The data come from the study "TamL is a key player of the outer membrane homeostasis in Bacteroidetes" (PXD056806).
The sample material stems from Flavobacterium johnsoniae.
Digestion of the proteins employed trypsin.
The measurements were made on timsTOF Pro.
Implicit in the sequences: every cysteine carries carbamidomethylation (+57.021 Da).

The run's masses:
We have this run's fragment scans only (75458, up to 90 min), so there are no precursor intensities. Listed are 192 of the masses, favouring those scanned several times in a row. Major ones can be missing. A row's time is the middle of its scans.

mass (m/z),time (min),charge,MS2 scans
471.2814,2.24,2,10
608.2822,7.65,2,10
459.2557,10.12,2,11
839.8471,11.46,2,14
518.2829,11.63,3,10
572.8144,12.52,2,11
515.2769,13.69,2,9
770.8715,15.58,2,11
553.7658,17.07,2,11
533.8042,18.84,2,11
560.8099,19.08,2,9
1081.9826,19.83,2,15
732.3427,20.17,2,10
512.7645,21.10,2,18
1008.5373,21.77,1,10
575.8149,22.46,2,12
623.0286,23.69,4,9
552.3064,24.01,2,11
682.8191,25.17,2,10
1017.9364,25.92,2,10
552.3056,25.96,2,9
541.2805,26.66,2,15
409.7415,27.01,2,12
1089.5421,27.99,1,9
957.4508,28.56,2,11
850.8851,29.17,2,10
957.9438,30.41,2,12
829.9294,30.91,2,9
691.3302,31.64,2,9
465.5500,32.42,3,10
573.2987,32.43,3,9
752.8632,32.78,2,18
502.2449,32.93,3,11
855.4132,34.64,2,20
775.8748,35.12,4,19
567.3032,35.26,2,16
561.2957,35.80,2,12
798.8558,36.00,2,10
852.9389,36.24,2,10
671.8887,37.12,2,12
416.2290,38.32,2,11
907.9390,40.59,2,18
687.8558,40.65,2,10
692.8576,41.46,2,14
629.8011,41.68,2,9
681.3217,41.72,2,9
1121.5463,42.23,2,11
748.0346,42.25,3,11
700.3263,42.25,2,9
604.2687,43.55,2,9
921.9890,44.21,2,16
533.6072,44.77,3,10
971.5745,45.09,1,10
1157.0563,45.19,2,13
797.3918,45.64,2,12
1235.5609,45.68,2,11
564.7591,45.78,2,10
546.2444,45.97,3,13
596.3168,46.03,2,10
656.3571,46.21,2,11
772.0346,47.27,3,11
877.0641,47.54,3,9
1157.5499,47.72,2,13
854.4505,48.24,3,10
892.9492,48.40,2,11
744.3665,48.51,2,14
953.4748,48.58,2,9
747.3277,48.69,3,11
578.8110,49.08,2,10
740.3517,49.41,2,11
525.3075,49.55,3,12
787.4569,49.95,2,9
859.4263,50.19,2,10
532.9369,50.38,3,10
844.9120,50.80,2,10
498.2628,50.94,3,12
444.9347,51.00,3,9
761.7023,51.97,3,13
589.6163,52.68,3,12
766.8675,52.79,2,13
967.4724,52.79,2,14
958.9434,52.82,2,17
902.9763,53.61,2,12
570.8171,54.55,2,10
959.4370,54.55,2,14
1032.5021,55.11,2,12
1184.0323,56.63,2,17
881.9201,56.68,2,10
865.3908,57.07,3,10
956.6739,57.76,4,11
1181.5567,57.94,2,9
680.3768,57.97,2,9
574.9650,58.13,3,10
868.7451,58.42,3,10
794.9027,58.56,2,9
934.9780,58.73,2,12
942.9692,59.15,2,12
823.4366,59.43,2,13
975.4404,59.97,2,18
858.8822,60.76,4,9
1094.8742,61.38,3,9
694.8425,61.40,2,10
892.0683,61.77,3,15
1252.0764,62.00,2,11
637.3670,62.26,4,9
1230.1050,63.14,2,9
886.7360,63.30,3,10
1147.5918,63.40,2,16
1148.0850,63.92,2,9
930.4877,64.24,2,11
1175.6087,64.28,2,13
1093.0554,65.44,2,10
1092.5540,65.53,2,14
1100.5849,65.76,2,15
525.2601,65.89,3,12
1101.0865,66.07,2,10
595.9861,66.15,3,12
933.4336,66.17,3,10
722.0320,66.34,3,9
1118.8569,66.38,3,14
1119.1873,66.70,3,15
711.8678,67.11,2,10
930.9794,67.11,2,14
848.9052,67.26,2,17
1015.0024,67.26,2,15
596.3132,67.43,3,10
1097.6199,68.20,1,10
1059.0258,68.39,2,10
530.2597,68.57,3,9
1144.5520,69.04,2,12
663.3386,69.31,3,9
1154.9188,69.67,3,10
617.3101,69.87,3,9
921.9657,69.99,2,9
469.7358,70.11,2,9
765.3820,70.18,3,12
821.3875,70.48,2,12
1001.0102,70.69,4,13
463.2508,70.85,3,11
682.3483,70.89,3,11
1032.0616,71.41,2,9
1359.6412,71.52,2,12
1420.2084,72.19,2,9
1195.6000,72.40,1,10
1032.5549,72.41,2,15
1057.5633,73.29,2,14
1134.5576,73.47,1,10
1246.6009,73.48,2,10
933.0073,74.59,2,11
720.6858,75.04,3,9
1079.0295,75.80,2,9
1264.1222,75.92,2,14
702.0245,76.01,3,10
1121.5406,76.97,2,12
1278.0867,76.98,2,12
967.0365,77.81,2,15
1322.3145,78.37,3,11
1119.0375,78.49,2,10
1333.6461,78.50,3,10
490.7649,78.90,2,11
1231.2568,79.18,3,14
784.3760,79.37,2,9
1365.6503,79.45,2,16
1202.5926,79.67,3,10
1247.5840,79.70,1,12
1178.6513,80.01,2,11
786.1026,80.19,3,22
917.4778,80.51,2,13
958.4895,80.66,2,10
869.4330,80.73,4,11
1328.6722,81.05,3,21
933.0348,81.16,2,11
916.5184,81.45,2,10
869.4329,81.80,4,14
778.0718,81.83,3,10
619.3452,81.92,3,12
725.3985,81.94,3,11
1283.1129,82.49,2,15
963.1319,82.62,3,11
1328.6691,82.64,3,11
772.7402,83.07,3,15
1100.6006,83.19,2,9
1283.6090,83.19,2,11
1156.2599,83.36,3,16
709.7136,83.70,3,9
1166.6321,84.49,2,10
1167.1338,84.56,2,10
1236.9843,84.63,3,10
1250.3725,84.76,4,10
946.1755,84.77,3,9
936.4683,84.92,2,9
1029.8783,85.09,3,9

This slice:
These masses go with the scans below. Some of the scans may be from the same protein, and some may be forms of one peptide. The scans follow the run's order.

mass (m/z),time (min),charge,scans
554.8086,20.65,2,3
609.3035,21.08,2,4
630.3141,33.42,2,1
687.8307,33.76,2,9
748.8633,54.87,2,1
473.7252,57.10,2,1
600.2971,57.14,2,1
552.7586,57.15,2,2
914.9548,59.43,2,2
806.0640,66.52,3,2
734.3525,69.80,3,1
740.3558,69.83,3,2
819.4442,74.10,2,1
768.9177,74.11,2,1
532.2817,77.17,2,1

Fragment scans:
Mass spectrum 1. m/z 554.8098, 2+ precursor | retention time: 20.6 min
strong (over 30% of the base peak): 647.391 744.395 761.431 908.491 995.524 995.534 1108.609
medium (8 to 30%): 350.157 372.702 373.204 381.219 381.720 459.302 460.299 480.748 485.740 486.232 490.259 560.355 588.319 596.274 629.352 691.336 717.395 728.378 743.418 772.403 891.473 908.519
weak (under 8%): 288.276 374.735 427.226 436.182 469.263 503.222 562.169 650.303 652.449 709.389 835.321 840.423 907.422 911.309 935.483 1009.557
Ranked matches:
  ISFNSTGKVR: 99%
From: SusC-like TonB-dependent receptor (Fjoh_0736, A5FLZ8)
Labelled peaks: 459.302 [y4], 560.355 [y5], 647.391 [y6], 761.431 [y7], 381.219 [y7^2], 908.491 [y8], 995.524 [y9], 650.303 [b6], 743.418 [y7-H2O], 744.395 [y7-NH3], 372.702 [y7-NH3^2], 891.473 [y8-NH3], 1108.609 [p], 436.182 [internal SFNS]

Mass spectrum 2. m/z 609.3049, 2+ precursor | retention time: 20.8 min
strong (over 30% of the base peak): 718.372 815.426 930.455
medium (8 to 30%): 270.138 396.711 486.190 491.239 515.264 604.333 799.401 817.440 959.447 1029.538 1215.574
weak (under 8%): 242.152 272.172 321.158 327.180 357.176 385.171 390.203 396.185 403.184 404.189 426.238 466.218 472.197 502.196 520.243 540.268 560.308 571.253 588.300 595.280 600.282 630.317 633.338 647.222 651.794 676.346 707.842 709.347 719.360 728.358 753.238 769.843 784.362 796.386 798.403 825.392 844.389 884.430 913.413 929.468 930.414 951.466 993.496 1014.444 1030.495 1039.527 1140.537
Ranked matches:
  STVN[Deamidated]PNLTNEK: 99%
From: SusC-like TonB-dependent receptor (Fjoh_0736, A5FLZ8)
Labelled peaks: 390.203 [y3], 491.239 [y4], 604.333 [y5], 718.372 [y6], 815.426 [y7], 930.455 [y8], 1029.538 [y9], 515.264 [y9^2], 403.184 [b4], 798.403 [y7-NH3], 913.413 [y8-NH3], 385.171 [b4-H2O], 709.347 [b7-H2O], 426.238 [internal PNLT]

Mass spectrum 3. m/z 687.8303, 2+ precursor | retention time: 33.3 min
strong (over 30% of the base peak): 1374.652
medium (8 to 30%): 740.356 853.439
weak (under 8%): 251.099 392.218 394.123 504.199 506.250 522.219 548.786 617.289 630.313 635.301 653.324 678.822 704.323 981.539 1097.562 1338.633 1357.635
Ranked matches:
  DYDKISFNSTGK: 99%
From: SusC-like TonB-dependent receptor (Fjoh_0736, A5FLZ8)
Labelled peaks: 392.218 [y4], 506.250 [y5], 653.324 [y6], 740.356 [y7], 853.439 [y8], 981.539 [y9], 548.786 [y10^2], 630.313 [y11^2], 394.123 [b3], 522.219 [b4], 635.301 [b5], 617.289 [b5-H2O], 704.323 [b6-H2O], 251.099 [a2], 678.822 [p-H2O^2], 1374.652 [p]

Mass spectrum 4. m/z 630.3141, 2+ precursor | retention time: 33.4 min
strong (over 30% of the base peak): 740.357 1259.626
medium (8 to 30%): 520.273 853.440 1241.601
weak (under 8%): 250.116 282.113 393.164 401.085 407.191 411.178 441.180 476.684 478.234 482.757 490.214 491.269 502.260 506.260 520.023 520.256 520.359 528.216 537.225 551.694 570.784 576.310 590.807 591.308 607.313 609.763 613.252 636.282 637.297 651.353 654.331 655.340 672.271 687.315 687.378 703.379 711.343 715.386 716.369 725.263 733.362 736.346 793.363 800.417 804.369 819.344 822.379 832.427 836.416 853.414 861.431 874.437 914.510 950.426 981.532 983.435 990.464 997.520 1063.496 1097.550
Relative to scan 3, the neutral mass is about 115.03 Da lighter. The peaks in common include that scan's y5, y7, y8 and y9. Moved by the same mass, divided by the ion's charge: that scan's b4 to 407.191 (b3 here), b5 to 520.273 (b4 here), y10^2 to 491.269 (y9^2 here).
Ranked matches:
  YDKISFNSTGK: 99%
From: SusC-like TonB-dependent receptor (Fjoh_0736, A5FLZ8)
Labelled peaks: 506.260 [y5], 740.357 [y7], 853.440 [y8], 981.532 [y9], 491.269 [y9^2], 407.191 [b3], 520.273 [b4], 607.313 [b5], 478.234 [b8^2], 836.416 [y8-NH3], 482.757 [y9-NH3^2], 502.260 [b4-H2O], 1259.626 [p]

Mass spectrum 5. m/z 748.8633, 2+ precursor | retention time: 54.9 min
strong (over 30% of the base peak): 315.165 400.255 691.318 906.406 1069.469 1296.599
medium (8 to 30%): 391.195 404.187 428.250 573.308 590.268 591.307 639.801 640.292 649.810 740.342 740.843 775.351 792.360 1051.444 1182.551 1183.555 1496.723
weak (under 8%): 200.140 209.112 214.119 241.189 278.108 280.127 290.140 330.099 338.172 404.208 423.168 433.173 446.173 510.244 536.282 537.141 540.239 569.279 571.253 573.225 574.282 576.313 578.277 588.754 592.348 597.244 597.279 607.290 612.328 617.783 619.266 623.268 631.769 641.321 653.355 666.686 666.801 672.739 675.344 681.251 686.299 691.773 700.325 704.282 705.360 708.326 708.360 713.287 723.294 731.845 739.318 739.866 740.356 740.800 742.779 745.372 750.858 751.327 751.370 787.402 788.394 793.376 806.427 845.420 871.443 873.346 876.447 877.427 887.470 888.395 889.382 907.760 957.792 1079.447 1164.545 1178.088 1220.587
Ranked matches:
  TVNLYNTTWNDR: 99%
From: SusC-like TonB-dependent receptor (Fjoh_0736, A5FLZ8)
Labelled peaks: 404.187 [y3], 590.268 [y4], 691.318 [y5], 792.360 [y6], 906.406 [y7], 1069.469 [y8], 1182.551 [y9], 1296.599 [y10], 315.165 [b3], 428.250 [b4], 591.307 [b5], 705.360 [b6], 888.395 [y7-H2O], 889.382 [y7-NH3], 1051.444 [y8-H2O], 1164.545 [y9-H2O], 639.801 [y10-H2O^2], 640.292 [y10-NH3^2], 573.308 [b5-H2O], 574.282 [b5-NH3], 788.394 [b7-H2O], 400.255 [a4], 739.866 [p-H2O^2], 740.342 [p-NH3^2], 214.119 [internal VN], 391.195 [internal NLY], 740.843 [p-NH3^2 13C], 1183.555 [y9 13C]

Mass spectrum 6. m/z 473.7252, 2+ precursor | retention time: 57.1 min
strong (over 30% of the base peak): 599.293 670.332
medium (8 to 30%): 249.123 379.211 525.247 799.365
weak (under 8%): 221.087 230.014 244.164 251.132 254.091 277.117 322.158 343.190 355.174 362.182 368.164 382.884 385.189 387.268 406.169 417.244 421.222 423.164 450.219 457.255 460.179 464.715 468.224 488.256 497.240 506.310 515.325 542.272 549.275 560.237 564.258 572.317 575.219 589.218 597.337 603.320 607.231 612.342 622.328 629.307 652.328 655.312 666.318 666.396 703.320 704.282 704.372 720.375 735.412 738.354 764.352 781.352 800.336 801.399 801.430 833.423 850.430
Ranked matches:
  FEAGYGFR: 99%
From: SusC-like TonB-dependent receptor (Fjoh_0736, A5FLZ8)
Labelled peaks: 379.211 [y3], 542.272 [y4], 599.293 [y5], 670.332 [y6], 799.365 [y7], 277.117 [b2], 362.182 [y3-NH3], 525.247 [y4-NH3], 781.352 [y7-H2O], 249.123 [a2], 464.715 [p-H2O^2]

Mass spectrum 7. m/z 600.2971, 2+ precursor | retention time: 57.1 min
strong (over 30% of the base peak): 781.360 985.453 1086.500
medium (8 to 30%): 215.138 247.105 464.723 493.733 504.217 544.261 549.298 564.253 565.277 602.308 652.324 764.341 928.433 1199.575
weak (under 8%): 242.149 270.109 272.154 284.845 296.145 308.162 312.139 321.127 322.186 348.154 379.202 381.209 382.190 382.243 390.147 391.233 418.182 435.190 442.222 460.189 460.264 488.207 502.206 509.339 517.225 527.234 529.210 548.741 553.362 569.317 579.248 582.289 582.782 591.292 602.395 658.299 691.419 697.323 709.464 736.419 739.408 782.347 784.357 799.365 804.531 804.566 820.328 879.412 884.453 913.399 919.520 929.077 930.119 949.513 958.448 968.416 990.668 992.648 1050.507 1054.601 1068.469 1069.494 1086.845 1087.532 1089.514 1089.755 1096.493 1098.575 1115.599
Ranked matches: no confident match

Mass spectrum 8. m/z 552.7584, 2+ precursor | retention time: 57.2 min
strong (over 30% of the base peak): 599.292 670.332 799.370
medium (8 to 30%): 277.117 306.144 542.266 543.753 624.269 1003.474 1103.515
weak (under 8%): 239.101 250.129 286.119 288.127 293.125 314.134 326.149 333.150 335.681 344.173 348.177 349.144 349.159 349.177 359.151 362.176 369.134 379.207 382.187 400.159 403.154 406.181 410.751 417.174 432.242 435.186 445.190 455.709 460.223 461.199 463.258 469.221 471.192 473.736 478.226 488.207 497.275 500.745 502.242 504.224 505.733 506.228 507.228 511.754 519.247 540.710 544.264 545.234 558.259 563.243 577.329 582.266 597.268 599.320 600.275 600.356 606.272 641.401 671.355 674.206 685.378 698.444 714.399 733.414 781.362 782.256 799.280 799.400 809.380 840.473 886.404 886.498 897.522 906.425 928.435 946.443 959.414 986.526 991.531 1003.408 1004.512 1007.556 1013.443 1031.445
Compared with scan 6, the neutral mass is about 158.07 Da heavier. The peaks in common include that scan's y3, y4, y5, y6 and y7. Shifted by that mass: that scan's b2 to 435.186 (b4 here).
Ranked matches:
  TGFEAGYGFR: 99%
From: SusC-like TonB-dependent receptor (Fjoh_0736, A5FLZ8)
Labelled peaks: 379.207 [y3], 542.266 [y4], 599.292 [y5], 670.332 [y6], 799.370 [y7], 946.443 [y8], 1003.474 [y9], 502.242 [y9^2], 306.144 [b3], 435.186 [b4], 506.228 [b5], 563.243 [b6], 362.176 [y3-NH3], 582.266 [y5-NH3], 781.362 [y7-H2O], 928.435 [y8-H2O], 417.174 [b4-H2O], 488.207 [b5-H2O], 545.234 [b6-H2O], 478.226 [a5], 543.753 [p-H2O^2], 277.117 [internal FE]

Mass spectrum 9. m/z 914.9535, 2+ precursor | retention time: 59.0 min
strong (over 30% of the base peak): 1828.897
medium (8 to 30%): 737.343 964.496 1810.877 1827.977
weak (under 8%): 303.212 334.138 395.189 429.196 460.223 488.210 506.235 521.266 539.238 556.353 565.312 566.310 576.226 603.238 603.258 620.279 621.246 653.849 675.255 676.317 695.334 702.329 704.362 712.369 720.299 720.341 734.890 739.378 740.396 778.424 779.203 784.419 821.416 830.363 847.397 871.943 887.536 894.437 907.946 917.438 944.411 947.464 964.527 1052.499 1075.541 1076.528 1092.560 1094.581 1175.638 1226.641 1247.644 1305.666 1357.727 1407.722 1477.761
Ranked matches:
  STYATNVQWNVFDKR: 99%
From: SusC-like TonB-dependent receptor (Fjoh_0736, A5FLZ8)
Labelled peaks: 303.212 [y2], 565.312 [y4], 778.424 [y6], 964.496 [y7], 1092.560 [y8], 1305.666 [y10], 1477.761 [y12], 739.378 [y12^2], 737.343 [b7], 947.464 [y7-NH3], 1075.541 [y8-NH3], 334.138 [b3-H2O], 620.279 [b6-H2O], 621.246 [b6-NH3], 847.397 [b8-H2O], 1828.897 [p]

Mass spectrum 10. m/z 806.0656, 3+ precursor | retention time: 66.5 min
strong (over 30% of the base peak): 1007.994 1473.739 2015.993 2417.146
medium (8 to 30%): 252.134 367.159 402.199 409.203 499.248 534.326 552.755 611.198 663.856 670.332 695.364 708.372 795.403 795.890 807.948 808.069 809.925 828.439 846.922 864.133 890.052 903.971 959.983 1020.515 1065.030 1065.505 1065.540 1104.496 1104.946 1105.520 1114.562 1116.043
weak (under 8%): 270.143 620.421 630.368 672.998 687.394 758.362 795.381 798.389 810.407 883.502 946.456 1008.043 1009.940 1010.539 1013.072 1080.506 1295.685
Ranked matches:
  STVNPNLTN[Deamidated]EKITGFEAGYGFR: 80%
From: SusC-like TonB-dependent receptor (Fjoh_0736, A5FLZ8), if the peptide is right
Labelled peaks: 670.332 [y6], 946.456 [y8], 1104.496 [y10], 552.755 [y10^2], 795.381 [y14^2], 1007.994 [y18^2], 1065.030 [y19^2], 1114.562 [y20^2], 402.199 [b4], 499.248 [b5], 270.143 [b3-H2O], 708.372 [b7-H2O], 810.407 [b8-NH3], 1065.540 [y19^2 13C]

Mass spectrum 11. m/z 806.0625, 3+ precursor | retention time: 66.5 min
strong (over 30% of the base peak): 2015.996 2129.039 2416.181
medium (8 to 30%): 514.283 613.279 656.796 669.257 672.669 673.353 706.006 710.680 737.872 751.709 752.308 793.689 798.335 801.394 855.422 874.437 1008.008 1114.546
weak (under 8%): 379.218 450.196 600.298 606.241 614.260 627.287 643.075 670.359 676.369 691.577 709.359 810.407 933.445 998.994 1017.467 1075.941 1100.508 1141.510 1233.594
Ranked matches:
  STVNPN[Deamidated]LTNEKITGFEAGYGFR: 45%
  STVNPNLTN[Deamidated]EKITGFEAGYGFR: 30%
The doubt is over which residue is modified.
From: SusC-like TonB-dependent receptor (Fjoh_0736, A5FLZ8), if the peptide is right
Labelled peaks under the best match: 673.353 [y12^2], 737.872 [y13^2], 1008.008 [y18^2], 2129.039 [y19], 1114.546 [y20^2], 600.298 [b11^2], 998.994 [y18-H2O^2], 709.359 [b7-H2O], 810.407 [b8-H2O], 2416.181 [p]

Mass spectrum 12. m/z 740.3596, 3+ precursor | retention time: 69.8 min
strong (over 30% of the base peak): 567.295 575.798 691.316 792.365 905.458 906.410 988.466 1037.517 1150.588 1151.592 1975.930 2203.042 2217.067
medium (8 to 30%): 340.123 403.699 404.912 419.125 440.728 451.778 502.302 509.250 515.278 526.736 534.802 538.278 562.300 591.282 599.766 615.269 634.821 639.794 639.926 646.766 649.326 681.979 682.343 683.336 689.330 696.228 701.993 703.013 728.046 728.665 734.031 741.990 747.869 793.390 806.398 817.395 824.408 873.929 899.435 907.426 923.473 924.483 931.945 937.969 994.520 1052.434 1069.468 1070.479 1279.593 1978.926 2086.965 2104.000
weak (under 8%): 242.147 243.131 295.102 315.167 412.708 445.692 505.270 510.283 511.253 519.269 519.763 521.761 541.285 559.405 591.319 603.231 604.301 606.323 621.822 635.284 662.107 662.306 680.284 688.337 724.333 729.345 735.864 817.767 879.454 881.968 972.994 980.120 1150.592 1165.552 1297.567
Against scan 5, this peptide measures about 722.34 Da heavier. Recurring here: scan 5's y5, y6, y7 and y8. Shifted by that mass: scan 5's b3 to 1037.517 (b9 here), b4 to 1150.592 (b10 here).
Ranked matches:
  SRFFNATVNLYNTTWNDR: 99%
From: SusC-like TonB-dependent receptor (Fjoh_0736, A5FLZ8)
Labelled peaks: 691.316 [y5], 792.365 [y6], 906.410 [y7], 1069.468 [y8], 1975.930 [y16], 988.466 [y16^2], 538.278 [b4], 824.408 [b7], 412.708 [b7^2], 923.473 [b8], 1037.517 [b9], 519.269 [b9^2], 1150.592 [b10], 575.798 [b10^2], 1052.434 [y8-NH3], 639.794 [y10-H2O^2], 689.330 [y11-H2O^2], 635.284 [b5-NH3], 806.398 [b7-H2O], 403.699 [b7-H2O^2], 905.458 [b8-H2O], 567.295 [b10-NH3^2], 899.435 [b15-H2O^2], 510.283 [a4], 315.167 [internal TVN], 1070.479 [y8 13C]

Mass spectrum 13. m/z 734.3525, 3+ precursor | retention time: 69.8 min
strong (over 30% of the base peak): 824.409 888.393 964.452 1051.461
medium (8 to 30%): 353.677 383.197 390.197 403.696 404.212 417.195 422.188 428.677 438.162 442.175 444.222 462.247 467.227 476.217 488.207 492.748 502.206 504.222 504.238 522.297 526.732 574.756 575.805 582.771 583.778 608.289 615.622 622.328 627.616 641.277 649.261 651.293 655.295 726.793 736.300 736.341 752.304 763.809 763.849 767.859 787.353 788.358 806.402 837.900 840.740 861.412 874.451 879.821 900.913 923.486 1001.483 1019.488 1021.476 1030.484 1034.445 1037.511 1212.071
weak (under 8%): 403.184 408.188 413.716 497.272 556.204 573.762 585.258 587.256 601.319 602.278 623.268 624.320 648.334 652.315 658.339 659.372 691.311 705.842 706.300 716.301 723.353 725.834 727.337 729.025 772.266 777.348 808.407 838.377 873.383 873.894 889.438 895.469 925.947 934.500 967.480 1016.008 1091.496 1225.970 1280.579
Ranked matches:
  SRFFNATVNLYNT[Dehydrated]TWNDR: 45%
  SRFFNATVNLYNTTWND[Dehydrated]R: 20%
  SRFFNATVNLYNTT[Dehydrated]WNDR: 20%
The doubt is over which residue is modified.
From: SusC-like TonB-dependent receptor (Fjoh_0736, A5FLZ8)
Labelled peaks under the best match: 691.311 [y5], 888.393 [y7], 1051.461 [y8], 582.771 [y9^2], 652.315 [b5], 723.353 [b6], 824.409 [b7], 923.486 [b8], 462.247 [b8^2], 1037.511 [b9], 575.805 [b10^2], 806.402 [b14^2], 1034.445 [y8-NH3], 573.762 [y9-H2O^2], 403.696 [b7-H2O^2], 1019.488 [b9-H2O], 648.334 [b11-H2O^2], 705.842 [b12-NH3^2]

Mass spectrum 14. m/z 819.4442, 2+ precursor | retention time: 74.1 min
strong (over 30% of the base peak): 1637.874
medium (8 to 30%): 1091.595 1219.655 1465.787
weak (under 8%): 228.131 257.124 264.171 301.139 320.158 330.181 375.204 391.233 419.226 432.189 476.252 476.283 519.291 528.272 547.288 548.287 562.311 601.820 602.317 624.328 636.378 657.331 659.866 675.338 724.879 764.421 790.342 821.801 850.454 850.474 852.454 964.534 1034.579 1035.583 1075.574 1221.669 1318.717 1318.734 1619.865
Ranked matches:
  TAFVQGAISQQGFKR: 99%
From: SusC-like TonB-dependent receptor (Fjoh_0736, A5FLZ8)
Labelled peaks: 850.454 [y7], 1034.579 [y9], 1091.595 [y10], 1219.655 [y11], 1318.717 [y12], 659.866 [y12^2], 1465.787 [y13], 320.158 [b3], 419.226 [b4], 547.288 [b5], 675.338 [b7], 601.820 [y11-NH3^2], 724.879 [y13-NH3^2], 657.331 [b7-H2O], 391.233 [a4], 519.291 [a5], 1637.874 [p], 257.124 [internal QGA], 375.204 [internal FVQ], 602.317 [y11-NH3^2 13C]

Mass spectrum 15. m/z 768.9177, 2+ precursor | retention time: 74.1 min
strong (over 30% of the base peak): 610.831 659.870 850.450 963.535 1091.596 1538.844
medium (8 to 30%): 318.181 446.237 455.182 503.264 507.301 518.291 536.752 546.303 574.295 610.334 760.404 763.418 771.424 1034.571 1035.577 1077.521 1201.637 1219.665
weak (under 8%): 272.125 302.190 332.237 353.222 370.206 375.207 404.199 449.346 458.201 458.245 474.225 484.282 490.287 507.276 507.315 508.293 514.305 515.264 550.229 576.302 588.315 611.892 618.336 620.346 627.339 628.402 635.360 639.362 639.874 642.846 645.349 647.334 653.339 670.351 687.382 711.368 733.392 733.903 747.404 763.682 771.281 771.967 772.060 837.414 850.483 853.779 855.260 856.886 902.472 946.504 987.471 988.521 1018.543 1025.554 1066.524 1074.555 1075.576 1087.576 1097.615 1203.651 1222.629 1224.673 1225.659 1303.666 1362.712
Compared with scan 14, the neutral mass is about 101.05 Da lighter. Recurring here: that scan's y7, y9, y10, y11 and y12^2. Shifted by that mass: that scan's b4 to 318.181 (b3 here), b5 to 446.237 (b4 here), b7 to 574.295 (b6 here).
Ranked matches:
  AFVQGAISQQGFKR: 99%
From: SusC-like TonB-dependent receptor (Fjoh_0736, A5FLZ8)
Labelled peaks: 507.301 [y4], 635.360 [y5], 763.418 [y6], 850.450 [y7], 963.535 [y8], 1034.571 [y9], 1091.596 [y10], 546.303 [y10^2], 1219.665 [y11], 610.334 [y11^2], 659.870 [y12^2], 733.392 [y13^2], 318.181 [b3], 446.237 [b4], 503.264 [b5], 574.295 [b6], 687.382 [b7], 902.472 [b9], 1362.712 [b13], 618.336 [y5-NH3], 946.504 [y8-NH3], 1074.555 [y10-NH3], 1201.637 [y11-H2O], 670.351 [b7-NH3], 760.404 [p-NH3^2], 370.206 [internal QGAI], 1035.577 [y9 13C]

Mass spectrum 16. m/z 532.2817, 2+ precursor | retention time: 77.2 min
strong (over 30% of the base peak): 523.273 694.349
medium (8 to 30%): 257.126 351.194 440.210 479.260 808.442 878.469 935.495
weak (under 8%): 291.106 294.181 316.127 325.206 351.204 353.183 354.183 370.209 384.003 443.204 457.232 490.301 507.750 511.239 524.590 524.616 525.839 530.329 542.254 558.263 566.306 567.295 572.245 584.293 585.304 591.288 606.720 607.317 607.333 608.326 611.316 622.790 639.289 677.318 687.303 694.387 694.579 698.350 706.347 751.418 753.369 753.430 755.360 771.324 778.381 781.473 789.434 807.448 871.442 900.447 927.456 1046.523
Ranked matches:
  QGAISQQGFK: 99%
From: SusC-like TonB-dependent receptor (Fjoh_0736, A5FLZ8)
Labelled peaks: 294.181 [y2], 351.204 [y3], 479.260 [y4], 607.317 [y5], 694.349 [y6], 807.448 [y7], 878.469 [y8], 935.495 [y9], 257.126 [b3], 370.209 [b4], 457.232 [b5], 585.304 [b6], 677.318 [y6-NH3], 789.434 [y7-H2O], 353.183 [b4-NH3], 440.210 [b5-NH3], 567.295 [b6-H2O], 523.273 [p-H2O^2]

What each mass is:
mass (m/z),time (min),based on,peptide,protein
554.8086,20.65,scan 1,ISFNSTGKVR,SusC-like TonB-dependent receptor (A5FLZ8)
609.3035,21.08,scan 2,STVN[Deamidated]PNLTNEK,SusC-like TonB-dependent receptor (A5FLZ8)
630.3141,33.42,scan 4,YDKISFNSTGK,SusC-like TonB-dependent receptor (A5FLZ8)
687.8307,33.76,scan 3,DYDKISFNSTGK,SusC-like TonB-dependent receptor (A5FLZ8)
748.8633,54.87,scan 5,TVNLYNTTWNDR,SusC-like TonB-dependent receptor (A5FLZ8)
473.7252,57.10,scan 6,FEAGYGFR,SusC-like TonB-dependent receptor (A5FLZ8)
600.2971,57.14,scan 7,unknown,-
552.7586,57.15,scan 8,TGFEAGYGFR,SusC-like TonB-dependent receptor (A5FLZ8)
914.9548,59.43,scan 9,STYATNVQWNVFDKR,SusC-like TonB-dependent receptor (A5FLZ8)
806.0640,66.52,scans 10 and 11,STVNPNLTN[Deamidated]EKITGFEAGYGFR (uncertain),"SusC-like TonB-dependent receptor (A5FLZ8), if the peptide is right"
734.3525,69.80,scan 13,SRFFNATVNLYNT[Dehydrated]TWNDR (site uncertain),SusC-like TonB-dependent receptor (A5FLZ8)
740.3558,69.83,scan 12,SRFFNATVNLYNTTWNDR,SusC-like TonB-dependent receptor (A5FLZ8)
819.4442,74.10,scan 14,TAFVQGAISQQGFKR,SusC-like TonB-dependent receptor (A5FLZ8)
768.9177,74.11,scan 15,AFVQGAISQQGFKR,SusC-like TonB-dependent receptor (A5FLZ8)
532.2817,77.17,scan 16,QGAISQQGFK,SusC-like TonB-dependent receptor (A5FLZ8)

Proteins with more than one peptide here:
- Scans 1, 2, 3, 4, 5, 6, 8, 9, 12, 13, 14, 15 and 16: 12 peptides of SusC-like TonB-dependent receptor (Fjoh_0736, A5FLZ8). These scans cover residues 549-577, 593-607, 668-678 and 680-707 of its 942 residues. Scans 10 and 11 may belong here too.